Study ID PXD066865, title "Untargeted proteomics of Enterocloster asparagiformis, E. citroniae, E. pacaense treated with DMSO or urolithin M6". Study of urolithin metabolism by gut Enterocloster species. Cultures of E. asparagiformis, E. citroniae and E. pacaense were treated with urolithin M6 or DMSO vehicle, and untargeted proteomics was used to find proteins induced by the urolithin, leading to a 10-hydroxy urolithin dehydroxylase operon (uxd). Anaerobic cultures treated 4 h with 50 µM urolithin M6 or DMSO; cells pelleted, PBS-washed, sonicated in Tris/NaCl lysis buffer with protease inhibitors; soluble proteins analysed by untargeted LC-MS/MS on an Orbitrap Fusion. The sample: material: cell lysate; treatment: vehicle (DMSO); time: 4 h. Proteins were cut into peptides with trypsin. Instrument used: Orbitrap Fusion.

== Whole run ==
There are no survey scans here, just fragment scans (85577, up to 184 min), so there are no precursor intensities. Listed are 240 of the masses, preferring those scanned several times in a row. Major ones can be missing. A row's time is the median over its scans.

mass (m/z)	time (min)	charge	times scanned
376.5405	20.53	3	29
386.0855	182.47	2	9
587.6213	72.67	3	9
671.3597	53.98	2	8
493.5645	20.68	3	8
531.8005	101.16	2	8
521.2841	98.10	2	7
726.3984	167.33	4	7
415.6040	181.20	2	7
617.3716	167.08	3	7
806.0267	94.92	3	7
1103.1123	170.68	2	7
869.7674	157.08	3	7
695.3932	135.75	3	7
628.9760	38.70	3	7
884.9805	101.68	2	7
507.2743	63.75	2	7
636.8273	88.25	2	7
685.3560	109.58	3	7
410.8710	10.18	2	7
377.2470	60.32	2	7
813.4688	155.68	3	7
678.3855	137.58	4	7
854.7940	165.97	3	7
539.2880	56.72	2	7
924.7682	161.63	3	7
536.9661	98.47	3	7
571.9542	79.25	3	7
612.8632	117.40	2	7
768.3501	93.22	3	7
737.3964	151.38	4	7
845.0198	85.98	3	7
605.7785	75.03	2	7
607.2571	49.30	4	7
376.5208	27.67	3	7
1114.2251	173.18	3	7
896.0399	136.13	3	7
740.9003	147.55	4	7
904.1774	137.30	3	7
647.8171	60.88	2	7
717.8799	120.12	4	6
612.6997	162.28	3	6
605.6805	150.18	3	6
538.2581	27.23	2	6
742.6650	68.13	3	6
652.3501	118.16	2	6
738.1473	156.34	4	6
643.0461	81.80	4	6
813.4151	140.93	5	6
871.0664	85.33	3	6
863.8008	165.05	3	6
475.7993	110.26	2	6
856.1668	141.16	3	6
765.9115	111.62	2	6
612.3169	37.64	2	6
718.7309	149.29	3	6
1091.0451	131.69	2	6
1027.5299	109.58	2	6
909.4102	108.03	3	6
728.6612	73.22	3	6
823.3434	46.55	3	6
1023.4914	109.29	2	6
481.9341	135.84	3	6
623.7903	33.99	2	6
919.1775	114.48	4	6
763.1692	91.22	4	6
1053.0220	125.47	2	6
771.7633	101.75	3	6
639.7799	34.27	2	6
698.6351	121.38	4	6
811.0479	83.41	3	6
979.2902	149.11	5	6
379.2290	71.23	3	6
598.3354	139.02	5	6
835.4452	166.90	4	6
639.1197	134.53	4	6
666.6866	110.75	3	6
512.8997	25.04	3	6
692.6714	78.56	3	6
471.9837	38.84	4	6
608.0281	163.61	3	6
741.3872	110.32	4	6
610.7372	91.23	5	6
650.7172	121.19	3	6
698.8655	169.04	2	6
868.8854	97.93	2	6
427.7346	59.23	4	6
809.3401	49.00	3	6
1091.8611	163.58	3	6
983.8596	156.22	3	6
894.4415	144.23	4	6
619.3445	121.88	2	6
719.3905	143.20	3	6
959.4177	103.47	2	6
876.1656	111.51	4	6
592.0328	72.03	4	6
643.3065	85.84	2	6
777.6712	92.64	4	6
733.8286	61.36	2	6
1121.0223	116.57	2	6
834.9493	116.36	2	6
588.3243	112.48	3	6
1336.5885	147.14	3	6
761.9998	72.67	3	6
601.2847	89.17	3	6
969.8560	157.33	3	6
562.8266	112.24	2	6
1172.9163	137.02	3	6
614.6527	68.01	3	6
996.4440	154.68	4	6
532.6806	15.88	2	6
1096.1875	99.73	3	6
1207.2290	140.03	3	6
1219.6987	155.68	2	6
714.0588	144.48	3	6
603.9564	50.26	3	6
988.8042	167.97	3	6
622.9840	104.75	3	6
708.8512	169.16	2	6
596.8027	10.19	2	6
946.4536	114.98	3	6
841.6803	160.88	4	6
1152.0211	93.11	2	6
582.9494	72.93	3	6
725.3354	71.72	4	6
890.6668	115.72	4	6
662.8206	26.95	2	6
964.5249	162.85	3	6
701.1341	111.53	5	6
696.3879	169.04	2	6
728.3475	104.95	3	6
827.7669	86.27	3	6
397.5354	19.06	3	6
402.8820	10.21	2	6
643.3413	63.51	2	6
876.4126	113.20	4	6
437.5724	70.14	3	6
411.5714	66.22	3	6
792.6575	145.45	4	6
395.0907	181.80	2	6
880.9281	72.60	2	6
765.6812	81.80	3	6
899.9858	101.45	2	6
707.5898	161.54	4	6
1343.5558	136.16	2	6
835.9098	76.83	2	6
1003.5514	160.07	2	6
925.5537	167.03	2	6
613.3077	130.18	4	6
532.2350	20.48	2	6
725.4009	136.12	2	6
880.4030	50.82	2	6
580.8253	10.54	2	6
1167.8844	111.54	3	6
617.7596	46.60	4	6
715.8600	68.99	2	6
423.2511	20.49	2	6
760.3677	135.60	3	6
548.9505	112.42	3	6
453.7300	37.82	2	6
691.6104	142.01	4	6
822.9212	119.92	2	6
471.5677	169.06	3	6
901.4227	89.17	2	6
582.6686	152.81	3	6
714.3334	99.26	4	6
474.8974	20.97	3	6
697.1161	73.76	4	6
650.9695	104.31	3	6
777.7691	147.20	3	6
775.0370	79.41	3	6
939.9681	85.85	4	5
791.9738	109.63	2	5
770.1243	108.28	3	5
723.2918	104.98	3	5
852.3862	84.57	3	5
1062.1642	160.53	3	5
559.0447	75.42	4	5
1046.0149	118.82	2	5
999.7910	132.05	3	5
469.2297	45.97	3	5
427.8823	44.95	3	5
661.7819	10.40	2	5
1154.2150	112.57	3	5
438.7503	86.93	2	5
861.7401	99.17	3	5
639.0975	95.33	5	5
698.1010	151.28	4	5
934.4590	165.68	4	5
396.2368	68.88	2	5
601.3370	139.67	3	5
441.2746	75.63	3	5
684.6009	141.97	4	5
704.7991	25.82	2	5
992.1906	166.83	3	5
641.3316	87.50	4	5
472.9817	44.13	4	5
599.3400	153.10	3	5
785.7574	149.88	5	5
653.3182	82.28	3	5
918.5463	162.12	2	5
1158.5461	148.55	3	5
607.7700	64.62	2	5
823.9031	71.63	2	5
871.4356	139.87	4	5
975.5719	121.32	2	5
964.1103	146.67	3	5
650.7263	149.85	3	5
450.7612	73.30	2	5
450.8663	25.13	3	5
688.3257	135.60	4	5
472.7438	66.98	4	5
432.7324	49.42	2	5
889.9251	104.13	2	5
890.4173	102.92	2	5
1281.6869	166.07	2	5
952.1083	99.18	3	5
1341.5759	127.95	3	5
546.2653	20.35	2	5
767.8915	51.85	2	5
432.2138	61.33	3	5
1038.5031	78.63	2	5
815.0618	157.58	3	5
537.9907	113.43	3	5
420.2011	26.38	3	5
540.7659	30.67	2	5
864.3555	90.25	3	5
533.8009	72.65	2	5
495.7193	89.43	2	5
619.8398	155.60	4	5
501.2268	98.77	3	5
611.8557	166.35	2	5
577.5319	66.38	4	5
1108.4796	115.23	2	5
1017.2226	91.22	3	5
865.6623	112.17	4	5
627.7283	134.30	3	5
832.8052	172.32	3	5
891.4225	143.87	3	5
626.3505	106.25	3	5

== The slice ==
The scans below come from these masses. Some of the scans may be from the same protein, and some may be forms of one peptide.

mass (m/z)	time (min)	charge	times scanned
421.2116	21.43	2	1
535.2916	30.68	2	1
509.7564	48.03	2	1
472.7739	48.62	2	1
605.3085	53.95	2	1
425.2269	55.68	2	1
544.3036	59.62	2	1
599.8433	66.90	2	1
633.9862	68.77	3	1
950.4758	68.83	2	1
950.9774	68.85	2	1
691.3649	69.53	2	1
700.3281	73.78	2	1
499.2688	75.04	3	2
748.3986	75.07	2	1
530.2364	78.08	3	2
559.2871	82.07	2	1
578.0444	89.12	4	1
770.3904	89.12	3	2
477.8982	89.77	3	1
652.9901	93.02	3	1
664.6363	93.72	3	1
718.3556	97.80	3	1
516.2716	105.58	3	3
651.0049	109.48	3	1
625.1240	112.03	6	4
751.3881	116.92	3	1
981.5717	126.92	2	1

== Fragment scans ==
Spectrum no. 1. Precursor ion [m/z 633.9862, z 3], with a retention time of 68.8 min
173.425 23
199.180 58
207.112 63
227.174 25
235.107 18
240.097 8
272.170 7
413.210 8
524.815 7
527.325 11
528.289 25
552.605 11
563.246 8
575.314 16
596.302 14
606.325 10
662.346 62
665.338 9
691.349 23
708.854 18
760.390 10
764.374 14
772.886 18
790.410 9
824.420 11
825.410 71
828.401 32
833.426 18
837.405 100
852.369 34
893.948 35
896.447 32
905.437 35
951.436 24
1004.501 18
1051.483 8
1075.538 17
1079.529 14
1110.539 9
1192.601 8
Identified fragments: 575.314 -> y5; 662.346 -> y6 +S; 825.410 -> y7 +Y; 413.210 -> y7²⁺; 896.447 -> y8 +A; 1110.539 -> y10 +DV; 833.426 -> y15²⁺; 235.107 -> b2 +SF; 563.246 -> b5 +EQA; 790.410 -> b7 +KV; 905.437 -> b8 +D; 1004.501 -> b9 +V; 1075.538 -> b10 +A; 596.302 -> y11-H2O²⁺; 760.390 -> y14-NH3²⁺; 824.420 -> y15-H2O²⁺; 207.112 -> a2
Top candidate: SFEQAKVDVAYSNTNVK
Confidence: 99%

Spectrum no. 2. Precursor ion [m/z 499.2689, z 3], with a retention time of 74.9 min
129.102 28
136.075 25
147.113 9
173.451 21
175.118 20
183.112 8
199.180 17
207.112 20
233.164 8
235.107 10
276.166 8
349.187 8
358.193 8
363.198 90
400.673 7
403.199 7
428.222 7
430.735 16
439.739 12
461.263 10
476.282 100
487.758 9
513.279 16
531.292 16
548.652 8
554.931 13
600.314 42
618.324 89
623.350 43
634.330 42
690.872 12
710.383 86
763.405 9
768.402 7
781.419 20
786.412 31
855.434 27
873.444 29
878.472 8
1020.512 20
Identified fragments: 175.118 -> y1 +R; 276.166 -> y2 +T; 363.198 -> y3 +S; 476.282 -> y4 +I; 623.350 -> y5 +F; 710.383 -> y6 +S; 781.419 -> y7 +A; 878.472 -> y8 +P; 439.739 -> y8²⁺; 531.292 -> b5; 618.324 -> b6 +S; 358.193 -> b7²⁺ +P; 786.412 -> b8 +A; 873.444 -> b9 +S; 1020.512 -> b10 +F; 763.405 -> y7-H2O; 430.735 -> y8-H2O²⁺; 513.279 -> b5-H2O; 600.314 -> b6-H2O; 349.187 -> b7-H2O²⁺; 768.402 -> b8-H2O; 855.434 -> b9-H2O; 428.222 -> b9-H2O²⁺; 207.112 -> YA-CO internal; 235.107 -> YA internal; 403.199 -> PYAA internal; 136.075 -> Y immonium
Top candidate: KPYAASPASFISTR
Confidence: 99%

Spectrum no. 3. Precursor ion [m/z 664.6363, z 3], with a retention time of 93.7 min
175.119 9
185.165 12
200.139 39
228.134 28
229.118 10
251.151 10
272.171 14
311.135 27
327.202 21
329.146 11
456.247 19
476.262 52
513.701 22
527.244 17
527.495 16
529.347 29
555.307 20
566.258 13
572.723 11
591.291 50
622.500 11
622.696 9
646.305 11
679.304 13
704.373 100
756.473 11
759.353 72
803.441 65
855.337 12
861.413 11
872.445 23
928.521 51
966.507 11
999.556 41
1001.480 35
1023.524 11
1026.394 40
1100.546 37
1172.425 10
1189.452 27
Identified fragments: 175.119 -> y1 +R; 272.171 -> y2 +P; 476.262 -> y4 +GF; 591.291 -> y5 +D; 704.373 -> y6 +L; 803.441 -> y7 +V; 966.507 -> y8 +Y; 1023.524 -> y9 +G; 251.151 -> b2 +IH; 566.258 -> b5 +EAD; 855.337 -> b7 +C[+58.0055]Q; 1026.394 -> b9 +NG; 513.701 -> b9²⁺; 1189.452 -> b10 +Y; 1172.425 -> b10-NH3; 229.118 -> LD internal
Top candidate: IHEADC[+58.0055]QNGYVLDGFPR
Confidence: 90%

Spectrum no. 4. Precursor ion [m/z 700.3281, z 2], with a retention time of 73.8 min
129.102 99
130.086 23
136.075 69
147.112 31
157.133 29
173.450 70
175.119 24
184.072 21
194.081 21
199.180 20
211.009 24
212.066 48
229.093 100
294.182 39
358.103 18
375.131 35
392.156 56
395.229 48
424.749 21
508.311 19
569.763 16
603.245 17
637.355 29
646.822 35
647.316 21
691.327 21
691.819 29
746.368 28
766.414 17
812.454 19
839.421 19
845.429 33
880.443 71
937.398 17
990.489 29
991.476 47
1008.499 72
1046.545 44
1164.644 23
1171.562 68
Identified fragments: 147.112 -> y1 +K; 294.182 -> y2 +F; 395.229 -> y3 +T; 508.311 -> y4 +L; 637.355 -> y5 +E; 880.443 -> y7 +NE; 1008.499 -> y8 +Q; 1171.562 -> y9 +Y; 229.093 -> b2 +NN; 392.156 -> b3 +Y; 129.102 -> y1-H2O; 130.086 -> y1-NH3; 990.489 -> y8-H2O; 991.476 -> y8-NH3; 212.066 -> b2-NH3; 375.131 -> b3-NH3; 691.327 -> prec-H2O²⁺; 691.819 -> prec-NH3²⁺; 136.075 -> Y immonium
Top candidate: NNYQNEELTFK
Confidence: 99%

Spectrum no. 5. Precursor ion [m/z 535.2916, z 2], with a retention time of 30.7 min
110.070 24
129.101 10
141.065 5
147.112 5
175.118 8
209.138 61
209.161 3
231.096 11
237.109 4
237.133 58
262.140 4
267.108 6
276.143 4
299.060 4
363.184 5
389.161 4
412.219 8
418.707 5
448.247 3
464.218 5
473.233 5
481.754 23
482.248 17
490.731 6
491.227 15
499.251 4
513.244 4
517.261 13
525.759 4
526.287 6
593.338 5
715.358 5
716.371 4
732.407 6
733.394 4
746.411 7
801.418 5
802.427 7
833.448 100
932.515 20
Identified fragments: 175.118 -> y1 +R; 448.247 -> y4 +SSV; 746.411 -> y7 +AQV; 833.448 -> y8 +S; 932.515 -> y9 +V; 237.133 -> b2 +HV; 209.138 -> a2; 526.287 -> prec-H2O²⁺; 110.070 -> H immonium
Top candidate: HVSAQVSSVR
Confidence: 80%
Other contenders: other (prob. 20%)

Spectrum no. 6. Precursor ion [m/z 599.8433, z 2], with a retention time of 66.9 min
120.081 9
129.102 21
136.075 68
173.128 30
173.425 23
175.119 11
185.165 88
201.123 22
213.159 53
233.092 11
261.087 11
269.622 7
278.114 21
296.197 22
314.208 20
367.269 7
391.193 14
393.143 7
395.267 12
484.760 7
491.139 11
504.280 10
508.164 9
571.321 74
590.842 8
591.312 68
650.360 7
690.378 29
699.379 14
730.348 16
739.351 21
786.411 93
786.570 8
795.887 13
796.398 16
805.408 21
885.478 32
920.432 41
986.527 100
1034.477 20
Identified fragments: 175.119 -> y1 +R; 571.321 -> y5; 699.379 -> y6 +Q; 786.411 -> y7 +S; 885.478 -> y8 +V; 986.527 -> y9 +T; 213.159 -> b2 +IV; 314.208 -> b3 +T; 484.760 -> y9-H2O²⁺; 296.197 -> b3-H2O; 395.267 -> b4-H2O; 185.165 -> a2; 590.842 -> prec-H2O²⁺; 173.128 -> VT-CO internal; 201.123 -> VT internal
Top candidate: IVTVSQPGLER
Confidence: 99%

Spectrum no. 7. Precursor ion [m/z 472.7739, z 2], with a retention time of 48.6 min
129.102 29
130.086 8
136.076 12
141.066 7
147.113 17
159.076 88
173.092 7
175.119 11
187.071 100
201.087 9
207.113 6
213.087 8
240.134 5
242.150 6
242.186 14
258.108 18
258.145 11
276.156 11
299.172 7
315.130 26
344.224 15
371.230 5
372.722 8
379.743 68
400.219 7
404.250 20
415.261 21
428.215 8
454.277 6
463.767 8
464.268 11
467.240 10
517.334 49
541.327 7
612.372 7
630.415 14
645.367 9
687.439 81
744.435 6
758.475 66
Identified fragments: 147.113 -> y1 +K; 276.156 -> y2 +E; 404.250 -> y3 +K; 517.334 -> y4 +L; 630.415 -> y5 +I; 687.439 -> y6 +G; 344.224 -> y6²⁺; 758.475 -> y7 +A; 379.743 -> y7²⁺; 415.261 -> y8²⁺ +A; 187.071 -> b2 +DA; 258.108 -> b3 +A; 315.130 -> b4 +G; 428.215 -> b5 +I; 129.102 -> y1-H2O; 130.086 -> y1-NH3; 258.145 -> y2-H2O; 371.230 -> y7-NH3²⁺; 159.076 -> a2; 400.219 -> a5; 463.767 -> prec-H2O²⁺; 242.150 -> AGI internal; 242.186 -> LK internal
Top candidate: DAAGILKEK
Confidence: 99%

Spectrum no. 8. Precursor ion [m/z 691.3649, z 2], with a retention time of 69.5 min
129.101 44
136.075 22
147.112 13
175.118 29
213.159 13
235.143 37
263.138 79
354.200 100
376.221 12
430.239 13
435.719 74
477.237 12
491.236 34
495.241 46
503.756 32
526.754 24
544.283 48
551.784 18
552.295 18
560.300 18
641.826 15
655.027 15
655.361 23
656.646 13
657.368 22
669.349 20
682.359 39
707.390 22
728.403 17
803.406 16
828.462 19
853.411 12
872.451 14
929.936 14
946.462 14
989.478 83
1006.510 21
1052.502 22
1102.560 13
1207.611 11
Identified fragments: 175.118 -> y1 +R; 707.390 -> y5; 354.200 -> y5²⁺; 1006.510 -> y8 +PSD; 503.756 -> y8²⁺; 641.826 -> y10²⁺ +YL; 263.138 -> b2 +VY; 376.221 -> b3 +L; 560.300 -> b5 +PS; 1207.611 -> b10; 989.478 -> y8-NH3; 495.241 -> y8-NH3²⁺; 1102.560 -> y9-NH3; 551.784 -> y9-NH3²⁺; 235.143 -> a2; 682.359 -> prec-H2O²⁺; 136.075 -> Y immonium
Top candidate: VYLPSDRFQTR
Confidence: 99%

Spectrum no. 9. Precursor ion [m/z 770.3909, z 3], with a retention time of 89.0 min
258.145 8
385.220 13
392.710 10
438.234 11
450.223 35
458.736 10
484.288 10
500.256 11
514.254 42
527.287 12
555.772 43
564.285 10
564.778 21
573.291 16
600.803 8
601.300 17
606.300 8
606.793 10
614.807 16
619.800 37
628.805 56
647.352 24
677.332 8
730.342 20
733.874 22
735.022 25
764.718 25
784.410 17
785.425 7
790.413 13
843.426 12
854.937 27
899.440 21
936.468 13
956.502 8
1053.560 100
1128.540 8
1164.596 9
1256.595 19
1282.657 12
Identified fragments: 438.234 -> y3 +YQK; 601.300 -> y4 +Y; 730.342 -> y5 +E; 843.426 -> y6 +I; 956.502 -> y7 +L; 1053.560 -> y8 +P; 527.287 -> y8²⁺; 1282.657 -> y10 +TQ; 385.220 -> b3 +RLD; 484.288 -> b4 +V; 647.352 -> b5 +Y; 784.410 -> b6 +H; 392.710 -> b6²⁺; 899.440 -> b7 +D; 450.223 -> b7²⁺; 514.254 -> b8²⁺ +Q; 1128.540 -> b9 +T; 564.778 -> b9²⁺; 1256.595 -> b10 +Q; 628.805 -> b10²⁺; 677.332 -> b11²⁺ +P; 733.874 -> b12²⁺ +L; 790.413 -> b13²⁺ +I; 854.937 -> b14²⁺ +E; 936.468 -> b15²⁺ +Y; 258.145 -> y2-NH3; 1164.596 -> y9-NH3; 555.772 -> b9-H2O²⁺; 619.800 -> b10-H2O²⁺; 764.718 -> prec-NH3³⁺
Top candidate: RLDVYHDQTQPLIEYYQK
Confidence: 99%

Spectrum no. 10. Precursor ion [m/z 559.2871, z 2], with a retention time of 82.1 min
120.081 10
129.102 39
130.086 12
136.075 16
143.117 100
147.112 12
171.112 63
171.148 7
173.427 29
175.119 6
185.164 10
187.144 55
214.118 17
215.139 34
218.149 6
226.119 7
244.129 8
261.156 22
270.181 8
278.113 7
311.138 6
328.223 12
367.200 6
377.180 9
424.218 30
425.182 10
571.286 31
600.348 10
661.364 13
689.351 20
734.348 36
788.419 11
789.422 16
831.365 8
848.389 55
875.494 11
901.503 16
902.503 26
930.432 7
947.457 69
Identified fragments: 147.112 -> y1 +K; 261.156 -> y2 +N; 424.218 -> y3 +Y; 571.286 -> y4 +F; 734.348 -> y5 +Y; 848.389 -> y6 +N; 947.457 -> y7 +V; 171.112 -> b2 +AV; 270.181 -> b3 +V; 129.102 -> y1-H2O; 130.086 -> y1-NH3; 244.129 -> y2-NH3; 831.365 -> y6-NH3; 930.432 -> y7-NH3; 367.200 -> b4-NH3; 143.117 -> a2; 214.118 -> VN internal; 278.113 -> NY internal; 311.138 -> YF internal; 377.180 -> VNY internal; 425.182 -> NYF internal; 120.081 -> F immonium; 136.075 -> Y immonium
Top candidate: AVVNYFYNK
Confidence: 99%

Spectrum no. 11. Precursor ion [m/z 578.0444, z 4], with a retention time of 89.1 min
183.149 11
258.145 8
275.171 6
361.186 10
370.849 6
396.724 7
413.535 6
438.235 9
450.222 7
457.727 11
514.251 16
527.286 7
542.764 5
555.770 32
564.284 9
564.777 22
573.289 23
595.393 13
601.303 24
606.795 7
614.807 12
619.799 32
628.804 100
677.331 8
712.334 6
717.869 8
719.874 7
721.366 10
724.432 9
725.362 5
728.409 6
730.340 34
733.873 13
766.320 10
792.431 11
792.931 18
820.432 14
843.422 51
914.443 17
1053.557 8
The same neutral mass as scan 9, at another charge and at about the same time. Shared peaks include scan 9's b11²⁺, b12²⁺, y3, y4, y5, y6, y8 and y8²⁺.
Identified fragments: 275.171 -> y2 +QK; 438.235 -> y3 +Y; 601.303 -> y4 +Y; 730.340 -> y5 +E; 843.422 -> y6 +I; 1053.557 -> y8 +PL; 527.286 -> y8²⁺; 450.222 -> b7²⁺; 514.251 -> b8²⁺ +Q; 564.777 -> b9²⁺ +T; 628.804 -> b10²⁺ +Q; 677.331 -> b11²⁺ +P; 733.873 -> b12²⁺ +L; 258.145 -> y2-NH3; 712.334 -> y5-H2O; 555.770 -> b9-H2O²⁺; 619.799 -> b10-H2O²⁺; 725.362 -> b12-NH3²⁺
Top candidate: RLDVYHDQTQPLIEYYQK
Confidence: 99%

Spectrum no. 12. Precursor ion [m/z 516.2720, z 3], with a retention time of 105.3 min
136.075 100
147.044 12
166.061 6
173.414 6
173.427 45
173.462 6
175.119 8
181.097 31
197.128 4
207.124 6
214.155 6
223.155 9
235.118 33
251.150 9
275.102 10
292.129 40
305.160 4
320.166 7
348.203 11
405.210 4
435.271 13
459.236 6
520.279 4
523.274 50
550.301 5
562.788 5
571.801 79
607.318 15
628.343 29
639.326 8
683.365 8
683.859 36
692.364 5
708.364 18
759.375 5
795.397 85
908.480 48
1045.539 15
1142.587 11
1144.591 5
Identified fragments: 175.119 -> y1 +R; 435.271 -> y3 +IF; 550.301 -> y4 +D; 607.318 -> y5 +G; 708.364 -> y6 +T; 795.397 -> y7 +S; 908.480 -> y8 +I; 1045.539 -> y9 +H; 523.274 -> y9²⁺; 1142.587 -> y10 +P; 571.801 -> y10²⁺; 628.343 -> y11²⁺ +I; 692.364 -> y12²⁺ +Q; 292.129 -> b2 +YQ; 405.210 -> b3 +I; 639.326 -> b5 +PH; 320.166 -> b5²⁺; 305.160 -> y2-NH3; 562.788 -> y10-H2O²⁺; 683.365 -> y12-H2O²⁺; 683.859 -> y12-NH3²⁺; 275.102 -> b2-NH3; 207.124 -> PH-CO internal; 223.155 -> HI-CO internal; 235.118 -> PH internal; 251.150 -> HI internal; 348.203 -> IPH internal; 136.075 -> Y immonium
Top candidate: YQIPHISTGDIFR
Confidence: 99%

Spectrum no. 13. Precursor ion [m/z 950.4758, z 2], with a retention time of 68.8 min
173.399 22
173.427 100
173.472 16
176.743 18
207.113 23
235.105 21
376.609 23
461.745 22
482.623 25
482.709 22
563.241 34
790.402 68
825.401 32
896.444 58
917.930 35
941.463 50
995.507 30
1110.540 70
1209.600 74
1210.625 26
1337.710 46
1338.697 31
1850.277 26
The same neutral mass as scan 1, in a different charge state and at about the same time. The peaks in common include that scan's b2, b5, b7, y7, y8 and y10.
Identified fragments: 825.401 -> y7; 896.444 -> y8 +A; 995.507 -> y9 +V; 1110.540 -> y10 +D; 1209.600 -> y11 +V; 1337.710 -> y12 +K; 235.105 -> b2 +SF; 563.241 -> b5 +EQA; 790.402 -> b7 +KV; 207.113 -> a2; 941.463 -> prec-H2O²⁺
Top candidate: SFEQAKVDVAYSNTNVK
Confidence: 90%

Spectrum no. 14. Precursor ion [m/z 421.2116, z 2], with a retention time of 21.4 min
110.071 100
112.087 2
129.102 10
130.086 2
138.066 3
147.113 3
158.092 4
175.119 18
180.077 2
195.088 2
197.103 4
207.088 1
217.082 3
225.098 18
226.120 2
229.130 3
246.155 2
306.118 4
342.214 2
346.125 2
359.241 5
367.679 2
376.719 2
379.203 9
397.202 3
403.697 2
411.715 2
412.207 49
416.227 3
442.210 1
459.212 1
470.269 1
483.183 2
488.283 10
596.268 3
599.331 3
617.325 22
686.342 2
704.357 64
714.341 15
Identified fragments: 175.119 -> y1 +R; 246.155 -> y2 +A; 359.241 -> y3 +L; 488.283 -> y4 +E; 617.325 -> y5 +E; 704.357 -> y6 +S; 225.098 -> b2 +HS; 483.183 -> b4 +EE; 596.268 -> b5 +L; 158.092 -> y1-NH3; 229.130 -> y2-NH3; 342.214 -> y3-NH3; 470.269 -> y4-H2O; 686.342 -> y6-H2O; 207.088 -> b2-H2O; 197.103 -> a2; 412.207 -> prec-H2O²⁺; 217.082 -> SE internal; 346.125 -> SEE internal; 459.212 -> SEEL internal; 110.071 -> H immonium; 112.087 -> R-NH3 immonium
Top candidate: HSEELAR
Confidence: 99%

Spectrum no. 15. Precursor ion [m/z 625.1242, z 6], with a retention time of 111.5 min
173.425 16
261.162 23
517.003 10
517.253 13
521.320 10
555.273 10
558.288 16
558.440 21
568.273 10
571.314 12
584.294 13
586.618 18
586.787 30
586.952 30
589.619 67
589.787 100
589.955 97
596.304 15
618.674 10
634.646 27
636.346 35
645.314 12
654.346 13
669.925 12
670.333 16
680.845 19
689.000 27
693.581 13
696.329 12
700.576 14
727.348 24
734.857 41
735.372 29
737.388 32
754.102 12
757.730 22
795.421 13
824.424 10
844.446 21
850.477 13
Identified fragments: -
Top candidate: no confident match

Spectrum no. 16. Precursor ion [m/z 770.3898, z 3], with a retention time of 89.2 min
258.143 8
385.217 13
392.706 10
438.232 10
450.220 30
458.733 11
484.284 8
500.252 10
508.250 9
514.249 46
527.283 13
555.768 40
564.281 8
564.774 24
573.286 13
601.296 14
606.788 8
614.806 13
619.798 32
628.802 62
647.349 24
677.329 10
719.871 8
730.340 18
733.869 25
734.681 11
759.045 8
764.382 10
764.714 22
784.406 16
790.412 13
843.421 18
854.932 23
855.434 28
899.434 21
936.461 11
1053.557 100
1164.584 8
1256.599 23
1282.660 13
The same neutral mass as scan 11, in a different charge state and at about the same time. Recurring here: that scan's b11²⁺, b12²⁺, y3, y4, y5, y6, y8 and y8²⁺.
Identified fragments: 438.232 -> y3 +YQK; 601.296 -> y4 +Y; 730.340 -> y5 +E; 843.421 -> y6 +I; 1053.557 -> y8 +PL; 527.283 -> y8²⁺; 1282.660 -> y10 +TQ; 385.217 -> b3 +RLD; 484.284 -> b4 +V; 647.349 -> b5 +Y; 784.406 -> b6 +H; 392.706 -> b6²⁺; 899.434 -> b7 +D; 450.220 -> b7²⁺; 514.249 -> b8²⁺ +Q; 564.774 -> b9²⁺ +T; 1256.599 -> b10 +Q; 628.802 -> b10²⁺; 677.329 -> b11²⁺ +P; 733.869 -> b12²⁺ +L; 790.412 -> b13²⁺ +I; 854.932 -> b14²⁺ +E; 936.461 -> b15²⁺ +Y; 258.143 -> y2-NH3; 1164.584 -> y9-NH3; 555.768 -> b9-H2O²⁺; 619.798 -> b10-H2O²⁺; 764.382 -> prec-H2O³⁺; 764.714 -> prec-NH3³⁺; 855.434 -> b14²⁺ 13C
Top candidate: RLDVYHDQTQPLIEYYQK
Confidence: 99%

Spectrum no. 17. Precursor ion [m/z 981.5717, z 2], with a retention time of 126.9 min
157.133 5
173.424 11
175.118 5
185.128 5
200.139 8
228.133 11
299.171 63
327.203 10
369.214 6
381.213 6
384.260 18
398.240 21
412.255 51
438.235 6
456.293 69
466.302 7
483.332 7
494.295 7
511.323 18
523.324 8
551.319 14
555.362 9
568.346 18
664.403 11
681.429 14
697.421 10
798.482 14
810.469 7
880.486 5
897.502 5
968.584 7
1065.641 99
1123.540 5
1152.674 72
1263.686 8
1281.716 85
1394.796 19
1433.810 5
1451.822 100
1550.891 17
Identified fragments: 175.118 -> y1 +R; 456.293 -> y4 +PIA; 555.362 -> y5 +V; 798.482 -> y8 +TAA; 968.584 -> y10 +GL; 1065.641 -> y11 +P; 1152.674 -> y12 +S; 1281.716 -> y13 +E; 1394.796 -> y14 +I; 1451.822 -> y15 +G; 1550.891 -> y16 +V; 185.128 -> b2 +AI; 299.171 -> b3 +N; 412.255 -> b4 +L; 511.323 -> b5 +V; 568.346 -> b6 +G; 681.429 -> b7 +I; 810.469 -> b8 +E; 897.502 -> b9 +S; 1433.810 -> y15-H2O; 494.295 -> b5-NH3; 551.319 -> b6-NH3; 664.403 -> b7-NH3; 157.133 -> a2; 384.260 -> a4; 483.332 -> a5; 200.139 -> IN-CO internal; 228.133 -> IN internal; 327.203 -> NLV internal; 369.214 -> PGLT internal
Top candidate: AINLVGIESPGLTAAVPIAR
Confidence: 99%

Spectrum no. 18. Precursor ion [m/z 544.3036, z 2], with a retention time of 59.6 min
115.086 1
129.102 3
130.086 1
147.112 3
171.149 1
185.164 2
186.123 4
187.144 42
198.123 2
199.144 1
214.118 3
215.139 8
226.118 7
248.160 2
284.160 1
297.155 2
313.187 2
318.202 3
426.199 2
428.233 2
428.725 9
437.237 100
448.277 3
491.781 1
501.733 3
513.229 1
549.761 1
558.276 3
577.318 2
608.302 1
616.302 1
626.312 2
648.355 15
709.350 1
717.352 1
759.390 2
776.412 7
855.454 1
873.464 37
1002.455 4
Identified fragments: 147.112 -> y1 +K; 248.160 -> y2 +T; 448.277 -> y4 +SL; 577.318 -> y5 +E; 648.355 -> y6 +A; 776.412 -> y7 +Q; 873.464 -> y8 +P; 437.237 -> y8²⁺; 215.139 -> b2 +TI; 129.102 -> y1-H2O; 130.086 -> y1-NH3; 759.390 -> y7-NH3; 855.454 -> y8-H2O; 428.233 -> y8-H2O²⁺; 428.725 -> y8-NH3²⁺; 709.350 -> b7-H2O; 187.144 -> a2; 198.123 -> PQ-CO internal; 226.118 -> PQ internal; 297.155 -> PQA internal; 426.199 -> PQAE internal; 513.229 -> PQAES internal; 626.312 -> PQAESL internal
Top candidate: TIPQAESLTK
Confidence: 99%

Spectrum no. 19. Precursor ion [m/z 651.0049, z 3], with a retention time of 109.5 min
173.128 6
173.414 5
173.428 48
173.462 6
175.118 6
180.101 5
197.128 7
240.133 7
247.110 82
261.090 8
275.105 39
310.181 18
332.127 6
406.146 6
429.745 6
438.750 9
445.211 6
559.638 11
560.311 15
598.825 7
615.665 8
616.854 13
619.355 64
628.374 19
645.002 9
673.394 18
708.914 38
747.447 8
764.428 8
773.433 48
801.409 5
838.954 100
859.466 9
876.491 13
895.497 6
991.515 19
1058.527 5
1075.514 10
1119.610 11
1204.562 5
Identified fragments: 175.118 -> y1 +R; 619.355 -> y5; 310.181 -> y5²⁺; 747.447 -> y6 +K; 876.491 -> y7 +E; 438.750 -> y7²⁺; 991.515 -> y8 +D; 1119.610 -> y9 +K; 560.311 -> y9²⁺; 616.854 -> y10²⁺ +L; 673.394 -> y11²⁺ +L; 708.914 -> y12²⁺ +A; 773.433 -> y13²⁺ +E; 838.954 -> y14²⁺ +M; 559.638 -> y14³⁺; 895.497 -> y15²⁺ +L; 275.105 -> b2 +C[+58.0055]L; 406.146 -> b3 +M; 1075.514 -> b9; 1204.562 -> b10 +E; 859.466 -> y7-NH3; 429.745 -> y7-H2O²⁺; 764.428 -> y13-H2O²⁺; 247.110 -> a2; 645.002 -> prec-H2O³⁺; 261.090 -> ME internal; 332.127 -> MEA internal; 445.211 -> LMEA internal
Top candidate: C[+58.0055]LMEALLKDEKPAYIR
Confidence: 90%

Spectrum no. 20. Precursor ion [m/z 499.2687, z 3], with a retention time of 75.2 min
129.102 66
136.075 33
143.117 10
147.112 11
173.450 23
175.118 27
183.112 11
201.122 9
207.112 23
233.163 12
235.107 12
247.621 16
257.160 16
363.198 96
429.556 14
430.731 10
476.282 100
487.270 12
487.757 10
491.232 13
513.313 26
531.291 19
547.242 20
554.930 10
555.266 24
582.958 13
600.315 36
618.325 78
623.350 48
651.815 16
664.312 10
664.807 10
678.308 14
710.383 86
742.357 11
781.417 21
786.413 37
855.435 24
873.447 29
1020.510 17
The same precursor as scan 2 and at about the same time. The peaks in common include that scan's b9, b10, y1, y3, y4, y5, y6 and y7.
Identified fragments: 175.118 -> y1 +R; 363.198 -> y3 +ST; 476.282 -> y4 +I; 623.350 -> y5 +F; 710.383 -> y6 +S; 781.417 -> y7 +A; 531.291 -> b5; 618.325 -> b6 +S; 786.413 -> b8 +PA; 873.447 -> b9 +S; 1020.510 -> b10 +F; 430.731 -> y8-H2O²⁺; 600.315 -> b6-H2O; 855.435 -> b9-H2O; 183.112 -> IS-H2O internal; 201.122 -> IS internal; 207.112 -> YA-CO internal; 235.107 -> YA internal; 136.075 -> Y immonium
Top candidate: KPYAASPASFISTR
Confidence: 99%

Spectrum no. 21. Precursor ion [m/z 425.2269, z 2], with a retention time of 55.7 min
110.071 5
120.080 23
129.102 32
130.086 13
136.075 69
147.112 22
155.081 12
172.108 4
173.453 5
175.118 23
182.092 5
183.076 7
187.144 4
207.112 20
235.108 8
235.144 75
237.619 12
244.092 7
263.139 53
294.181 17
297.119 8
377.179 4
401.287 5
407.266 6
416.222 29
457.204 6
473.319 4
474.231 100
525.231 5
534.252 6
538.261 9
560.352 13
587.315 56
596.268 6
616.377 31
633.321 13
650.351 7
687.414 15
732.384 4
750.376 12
Compared with scan 8, the neutral mass is about 532.28 Da lighter. Recurring here: scan 8's b2 and y1. Moved by the same mass, divided by the ion's charge: scan 8's y8 to 474.231 (y4 here), y8²⁺ to 237.619 (y4²⁺ here).
Identified fragments: 175.118 -> y1 +R; 377.179 -> y3 +SD; 474.231 -> y4 +P; 237.619 -> y4²⁺; 587.315 -> y5 +L; 750.376 -> y6 +Y; 263.139 -> b2 +VY; 457.204 -> y4-NH3; 235.144 -> a2; 416.222 -> prec-H2O²⁺; 136.075 -> Y immonium
Top candidate: VYLPSDR
Confidence: 85%
Other contenders: other (prob. 15%)

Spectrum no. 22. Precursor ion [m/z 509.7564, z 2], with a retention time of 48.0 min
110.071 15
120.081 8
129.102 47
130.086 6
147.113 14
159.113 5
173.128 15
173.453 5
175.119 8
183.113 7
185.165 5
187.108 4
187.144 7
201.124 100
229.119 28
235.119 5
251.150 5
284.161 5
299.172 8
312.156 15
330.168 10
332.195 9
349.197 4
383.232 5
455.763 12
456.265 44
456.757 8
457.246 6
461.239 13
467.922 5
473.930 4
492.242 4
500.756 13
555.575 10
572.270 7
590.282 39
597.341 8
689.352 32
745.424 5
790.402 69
Identified fragments: 147.113 -> y1 +K; 332.195 -> y3 +GQ; 461.239 -> y4 +E; 590.282 -> y5 +E; 689.352 -> y6 +V; 790.402 -> y7 +T; 229.119 -> b2 +DL; 330.168 -> b3 +T; 129.102 -> y1-H2O; 130.086 -> y1-NH3; 572.270 -> y5-H2O; 312.156 -> b3-H2O; 201.124 -> a2; 500.756 -> prec-H2O²⁺
Top candidate: DLTVEEGQK
Confidence: 99%

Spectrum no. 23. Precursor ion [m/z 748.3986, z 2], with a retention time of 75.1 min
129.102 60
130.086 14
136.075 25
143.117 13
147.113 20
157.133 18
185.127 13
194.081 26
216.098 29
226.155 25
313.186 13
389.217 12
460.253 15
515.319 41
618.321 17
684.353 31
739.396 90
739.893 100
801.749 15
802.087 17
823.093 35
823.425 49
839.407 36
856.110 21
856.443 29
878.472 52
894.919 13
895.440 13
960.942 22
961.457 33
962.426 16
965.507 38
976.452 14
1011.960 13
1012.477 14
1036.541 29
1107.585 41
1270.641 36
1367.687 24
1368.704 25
Identified fragments: 878.472 -> y8; 965.507 -> y9 +S; 1036.541 -> y10 +A; 1107.585 -> y11 +A; 1270.641 -> y12 +Y; 1367.687 -> y13 +P; 684.353 -> y13²⁺; 226.155 -> b2 +KP; 389.217 -> b3 +Y; 460.253 -> b4 +A; 618.321 -> b6 +AS; 739.396 -> prec-H2O²⁺; 739.893 -> prec-NH3²⁺; 136.075 -> Y immonium
Top candidate: KPYAASPASFISTR
Confidence: 90%

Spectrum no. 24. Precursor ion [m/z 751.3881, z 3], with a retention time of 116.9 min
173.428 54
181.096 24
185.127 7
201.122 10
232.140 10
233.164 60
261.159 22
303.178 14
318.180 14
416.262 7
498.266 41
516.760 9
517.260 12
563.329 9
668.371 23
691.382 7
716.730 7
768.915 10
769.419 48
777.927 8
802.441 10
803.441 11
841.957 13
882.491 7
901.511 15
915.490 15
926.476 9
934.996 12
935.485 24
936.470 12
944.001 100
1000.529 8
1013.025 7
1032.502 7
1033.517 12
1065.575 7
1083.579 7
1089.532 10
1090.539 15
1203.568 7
Identified fragments: 232.140 -> y2 +GR; 303.178 -> y3 +A; 416.262 -> y4 +I; 563.329 -> y5 +F; 691.382 -> y6 +Q; 1032.502 -> y9 +PDE; 516.760 -> y9²⁺; 1089.532 -> y10 +G; 1203.568 -> y11 +N; 185.127 -> b2 +LA; 802.441 -> b8; 901.511 -> b9 +V; 517.260 -> y9²⁺ 13C; 803.441 -> b8 13C; 1090.539 -> y10 13C
Top candidate: LAGGKDFLVFNGPDEQFIAGR via the M+1 peak
Confidence: 99%

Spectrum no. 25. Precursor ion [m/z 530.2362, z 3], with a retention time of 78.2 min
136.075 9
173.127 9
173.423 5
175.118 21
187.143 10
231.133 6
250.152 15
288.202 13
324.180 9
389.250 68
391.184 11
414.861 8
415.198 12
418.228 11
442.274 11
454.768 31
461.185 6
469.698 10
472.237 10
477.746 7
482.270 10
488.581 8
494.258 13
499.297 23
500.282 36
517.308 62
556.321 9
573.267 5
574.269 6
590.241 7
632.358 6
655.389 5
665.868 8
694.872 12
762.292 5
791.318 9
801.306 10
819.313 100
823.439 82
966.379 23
Identified fragments: -
Top candidate: not identified

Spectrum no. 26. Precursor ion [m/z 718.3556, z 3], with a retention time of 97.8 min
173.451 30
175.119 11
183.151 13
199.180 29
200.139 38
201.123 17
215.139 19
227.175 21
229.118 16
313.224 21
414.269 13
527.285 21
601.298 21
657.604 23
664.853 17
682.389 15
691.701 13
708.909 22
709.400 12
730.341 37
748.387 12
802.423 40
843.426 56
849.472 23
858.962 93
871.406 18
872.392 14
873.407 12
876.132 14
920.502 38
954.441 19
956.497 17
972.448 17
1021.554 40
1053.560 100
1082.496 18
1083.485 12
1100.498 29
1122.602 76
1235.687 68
Relative to scan 16, this peptide measures about 156.10 Da lighter. The peaks in common include that scan's y4, y5, y6, y8 and y8²⁺. Shifted by that mass: scan 16's b3 to 229.118 (b2 here), b10 to 1100.498 (b9 here).
Identified fragments: 601.298 -> y4; 730.341 -> y5 +E; 843.426 -> y6 +I; 1053.560 -> y8 +PL; 527.285 -> y8²⁺; 229.118 -> b2 +LD; 972.448 -> b8; 1100.498 -> b9 +Q; 1082.496 -> b9-H2O; 201.123 -> a2
Top candidate: LDVYHDQTQPLIEYYQK
Confidence: 99%
Further peaks fit a co-eluting peptide: AKLTTAEFIEAIK (2+, m/z 717.91): 200.139 -> b2; 313.224 -> b3; 414.269 -> b4; 849.472 -> y7; 1021.554 -> y9; 1122.602 -> y10; 1235.687 -> y11

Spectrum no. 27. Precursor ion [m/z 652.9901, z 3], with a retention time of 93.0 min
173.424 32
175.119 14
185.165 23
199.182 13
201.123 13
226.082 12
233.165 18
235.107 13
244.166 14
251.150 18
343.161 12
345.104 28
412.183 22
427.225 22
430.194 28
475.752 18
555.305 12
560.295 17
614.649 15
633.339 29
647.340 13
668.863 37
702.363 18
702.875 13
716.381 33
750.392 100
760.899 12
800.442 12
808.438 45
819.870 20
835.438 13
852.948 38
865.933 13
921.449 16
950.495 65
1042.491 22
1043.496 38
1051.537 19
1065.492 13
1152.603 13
Identified fragments: 175.119 -> y1 +R; 560.295 -> y4 +FHT; 716.381 -> y6 +GV; 427.225 -> y7²⁺ +H; 950.495 -> y8 +P; 475.752 -> y8²⁺; 1051.537 -> y9 +T; 633.339 -> y11²⁺ +LT; 668.863 -> y12²⁺ +A; 750.392 -> y13²⁺ +Y; 835.438 -> y15²⁺ +GI; 614.649 -> y17³⁺ +GD; 345.104 -> b4; 235.107 -> YA internal; 343.161 -> GDGI internal
Top candidate: DGDGIYALTTPHGVFHTR
Confidence: 99%

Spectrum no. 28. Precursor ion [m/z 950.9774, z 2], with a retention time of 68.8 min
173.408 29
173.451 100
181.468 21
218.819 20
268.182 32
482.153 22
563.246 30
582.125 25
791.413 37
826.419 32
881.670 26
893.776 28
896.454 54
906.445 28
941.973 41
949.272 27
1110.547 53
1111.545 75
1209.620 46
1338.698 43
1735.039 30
Identified fragments: 896.454 -> y8; 1110.547 -> y10 +DV; 1209.620 -> y11 +V; 563.246 -> b5; 941.973 -> prec-NH3²⁺; 1111.545 -> y10 13C
Top candidate: SFEQAKVDVAYSNTNVK via the M+1 peak
Confidence: 90%

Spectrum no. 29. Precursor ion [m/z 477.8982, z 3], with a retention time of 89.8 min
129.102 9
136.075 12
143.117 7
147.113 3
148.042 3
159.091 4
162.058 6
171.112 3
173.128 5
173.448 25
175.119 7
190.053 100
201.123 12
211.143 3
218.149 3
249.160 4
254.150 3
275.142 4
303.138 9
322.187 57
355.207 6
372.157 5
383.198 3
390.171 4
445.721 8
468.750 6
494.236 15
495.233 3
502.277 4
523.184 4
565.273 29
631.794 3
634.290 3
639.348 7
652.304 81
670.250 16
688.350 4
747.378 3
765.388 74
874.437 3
Identified fragments: 147.113 -> y1 +K; 218.149 -> y2 +A; 355.207 -> y3 +H; 502.277 -> y4 +F; 688.350 -> y5 +W; 874.437 -> y6 +W; 495.233 -> y7²⁺ +D; 171.112 -> b2 +VA; 129.102 -> y1-H2O; 201.123 -> y2-NH3; 254.150 -> b3-H2O; 634.290 -> b11-H2O²⁺; 143.117 -> a2; 159.091 -> W immonium
Top candidate: VATGNDWWFHAK
Confidence: 90%

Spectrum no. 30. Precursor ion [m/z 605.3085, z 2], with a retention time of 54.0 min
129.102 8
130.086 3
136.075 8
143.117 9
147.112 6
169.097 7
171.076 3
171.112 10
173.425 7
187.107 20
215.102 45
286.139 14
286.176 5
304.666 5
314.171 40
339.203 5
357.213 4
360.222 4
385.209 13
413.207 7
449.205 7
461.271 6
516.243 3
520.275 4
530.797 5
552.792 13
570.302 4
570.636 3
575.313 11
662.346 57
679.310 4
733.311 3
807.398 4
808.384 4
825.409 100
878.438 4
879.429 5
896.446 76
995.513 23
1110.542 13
Relative to scan 1, the neutral mass is about 690.33 Da lighter. Recurring here: scan 1's y5, y6, y7, y7²⁺, y8 and y10. Shifted by that mass: that scan's b8 to 215.102 (b2 here), b9 to 314.171 (b3 here), b10 to 385.209 (b4 here).
Identified fragments: 147.112 -> y1 +K; 360.222 -> y3 +NV; 461.271 -> y4 +T; 575.313 -> y5 +N; 662.346 -> y6 +S; 825.409 -> y7 +Y; 413.207 -> y7²⁺; 896.446 -> y8 +A; 995.513 -> y9 +V; 1110.542 -> y10 +D; 215.102 -> b2 +VD; 314.171 -> b3 +V; 385.209 -> b4 +A; 129.102 -> y1-H2O; 130.086 -> y1-NH3; 807.398 -> y7-H2O; 808.384 -> y7-NH3; 878.438 -> y8-H2O; 187.107 -> a2; 286.176 -> a3; 357.213 -> a4; 143.117 -> VA-CO internal; 171.112 -> VA internal; 286.139 -> DVA internal; 449.205 -> DVAY internal; 136.075 -> Y immonium
Top candidate: VDVAYSNTNVK
Confidence: 99%

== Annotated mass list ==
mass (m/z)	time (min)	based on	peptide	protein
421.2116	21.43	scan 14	HSEELAR	N-acetylneuraminate lyase (A0AA41FEL8)
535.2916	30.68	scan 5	HVSAQVSSVR (uncertain)	rqcH, if the peptide is right
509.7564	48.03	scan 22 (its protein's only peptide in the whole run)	DLTVEEGQK	Enamine deaminase RidA (YjgF/YER057c/UK114 family) (A0A3E2VC07) (rests on one peptide)
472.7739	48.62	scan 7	DAAGILKEK	Transketolase C-terminal domain-containing protein (A0ABV1D145)
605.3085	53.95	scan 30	VDVAYSNTNVK	Transketolase C-terminal domain-containing protein (A0ABV1D145)
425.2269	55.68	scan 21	VYLPSDR	Transketolase C-terminal domain-containing protein (A0ABV1D145)
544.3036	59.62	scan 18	TIPQAESLTK	adk
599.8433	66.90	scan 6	IVTVSQPGLER	rqcH
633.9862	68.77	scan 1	SFEQAKVDVAYSNTNVK	Transketolase C-terminal domain-containing protein (A0ABV1D145)
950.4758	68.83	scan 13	SFEQAKVDVAYSNTNVK	Transketolase C-terminal domain-containing protein (A0ABV1D145)
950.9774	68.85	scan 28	SFEQAKVDVAYSNTNVK via the M+1 peak	Transketolase C-terminal domain-containing protein (A0ABV1D145)
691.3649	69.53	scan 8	VYLPSDRFQTR	Transketolase C-terminal domain-containing protein (A0ABV1D145)
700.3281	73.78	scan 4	NNYQNEELTFK	rqcH
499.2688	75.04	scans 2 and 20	KPYAASPASFISTR	Transketolase C-terminal domain-containing protein (A0ABV1D145)
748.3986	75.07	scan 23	KPYAASPASFISTR	Transketolase C-terminal domain-containing protein (A0ABV1D145)
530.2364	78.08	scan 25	unlabelled	-
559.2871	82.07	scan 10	AVVNYFYNK	N-acetylneuraminate lyase (A0AA41FEL8)
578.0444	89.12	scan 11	RLDVYHDQTQPLIEYYQK	adk
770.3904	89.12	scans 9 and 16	RLDVYHDQTQPLIEYYQK	adk
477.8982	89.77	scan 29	VATGNDWWFHAK	a variant or close relative of rqcH
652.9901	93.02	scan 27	DGDGIYALTTPHGVFHTR	NAD(P)/FAD-dependent oxidoreductase (A0ABV1D5E9)
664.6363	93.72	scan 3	IHEADC[+58.0055]QNGYVLDGFPR	adk
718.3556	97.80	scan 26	LDVYHDQTQPLIEYYQK	adk
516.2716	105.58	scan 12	YQIPHISTGDIFR	adk
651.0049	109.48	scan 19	C[+58.0055]LMEALLKDEKPAYIR	Transketolase C-terminal domain-containing protein (A0ABV1D145)
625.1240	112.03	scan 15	unlabelled	-
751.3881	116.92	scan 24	LAGGKDFLVFNGPDEQFIAGR via the M+1 peak	N-acetylneuraminate lyase (A0AA41FEL8)
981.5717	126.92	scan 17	AINLVGIESPGLTAAVPIAR	NAD(P)/FAD-dependent oxidoreductase (A0ABV1D5E9)

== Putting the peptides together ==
- Scans 1, 2, 7, 8, 13, 19, 20, 21, 23, 28 and 30: 7 peptides of Transketolase C-terminal domain-containing protein (WMQ36_01995, A0ABV1D145, Enterocloster hominis). These scans cover residues 71-101, 135-161 and 206-214 of its 312 residues.
- Scans 3, 9, 11, 12, 16, 18 and 26: 5 peptides of Adenylate kinase (adk, A0A3E2V8J1, Enterocloster citroniae). These scans cover residues 24-36, 72-98 and 171-188 of its 214 residues.
- Scans 4, 6 and 29: 3 peptides of Rqc2 homolog RqcH (rqcH, A0ABV2FV45, Enterocloster citroniae) or of its close relatives. Scan 5 may belong here too.
- Scans 10, 14 and 24: 3 peptides of N-acetylneuraminate lyase (ABID13_003156, A0AA41FEL8, Enterocloster citroniae). These scans cover residues 33-41, 91-97 and 182-202 of its 305 residues.
- Scans 17 and 27: 2 peptides of NAD(P)/FAD-dependent oxidoreductase (WMQ36_04905, A0ABV1D5E9, Enterocloster hominis). These scans cover residues 179-196 and 337-356 of its 486 residues.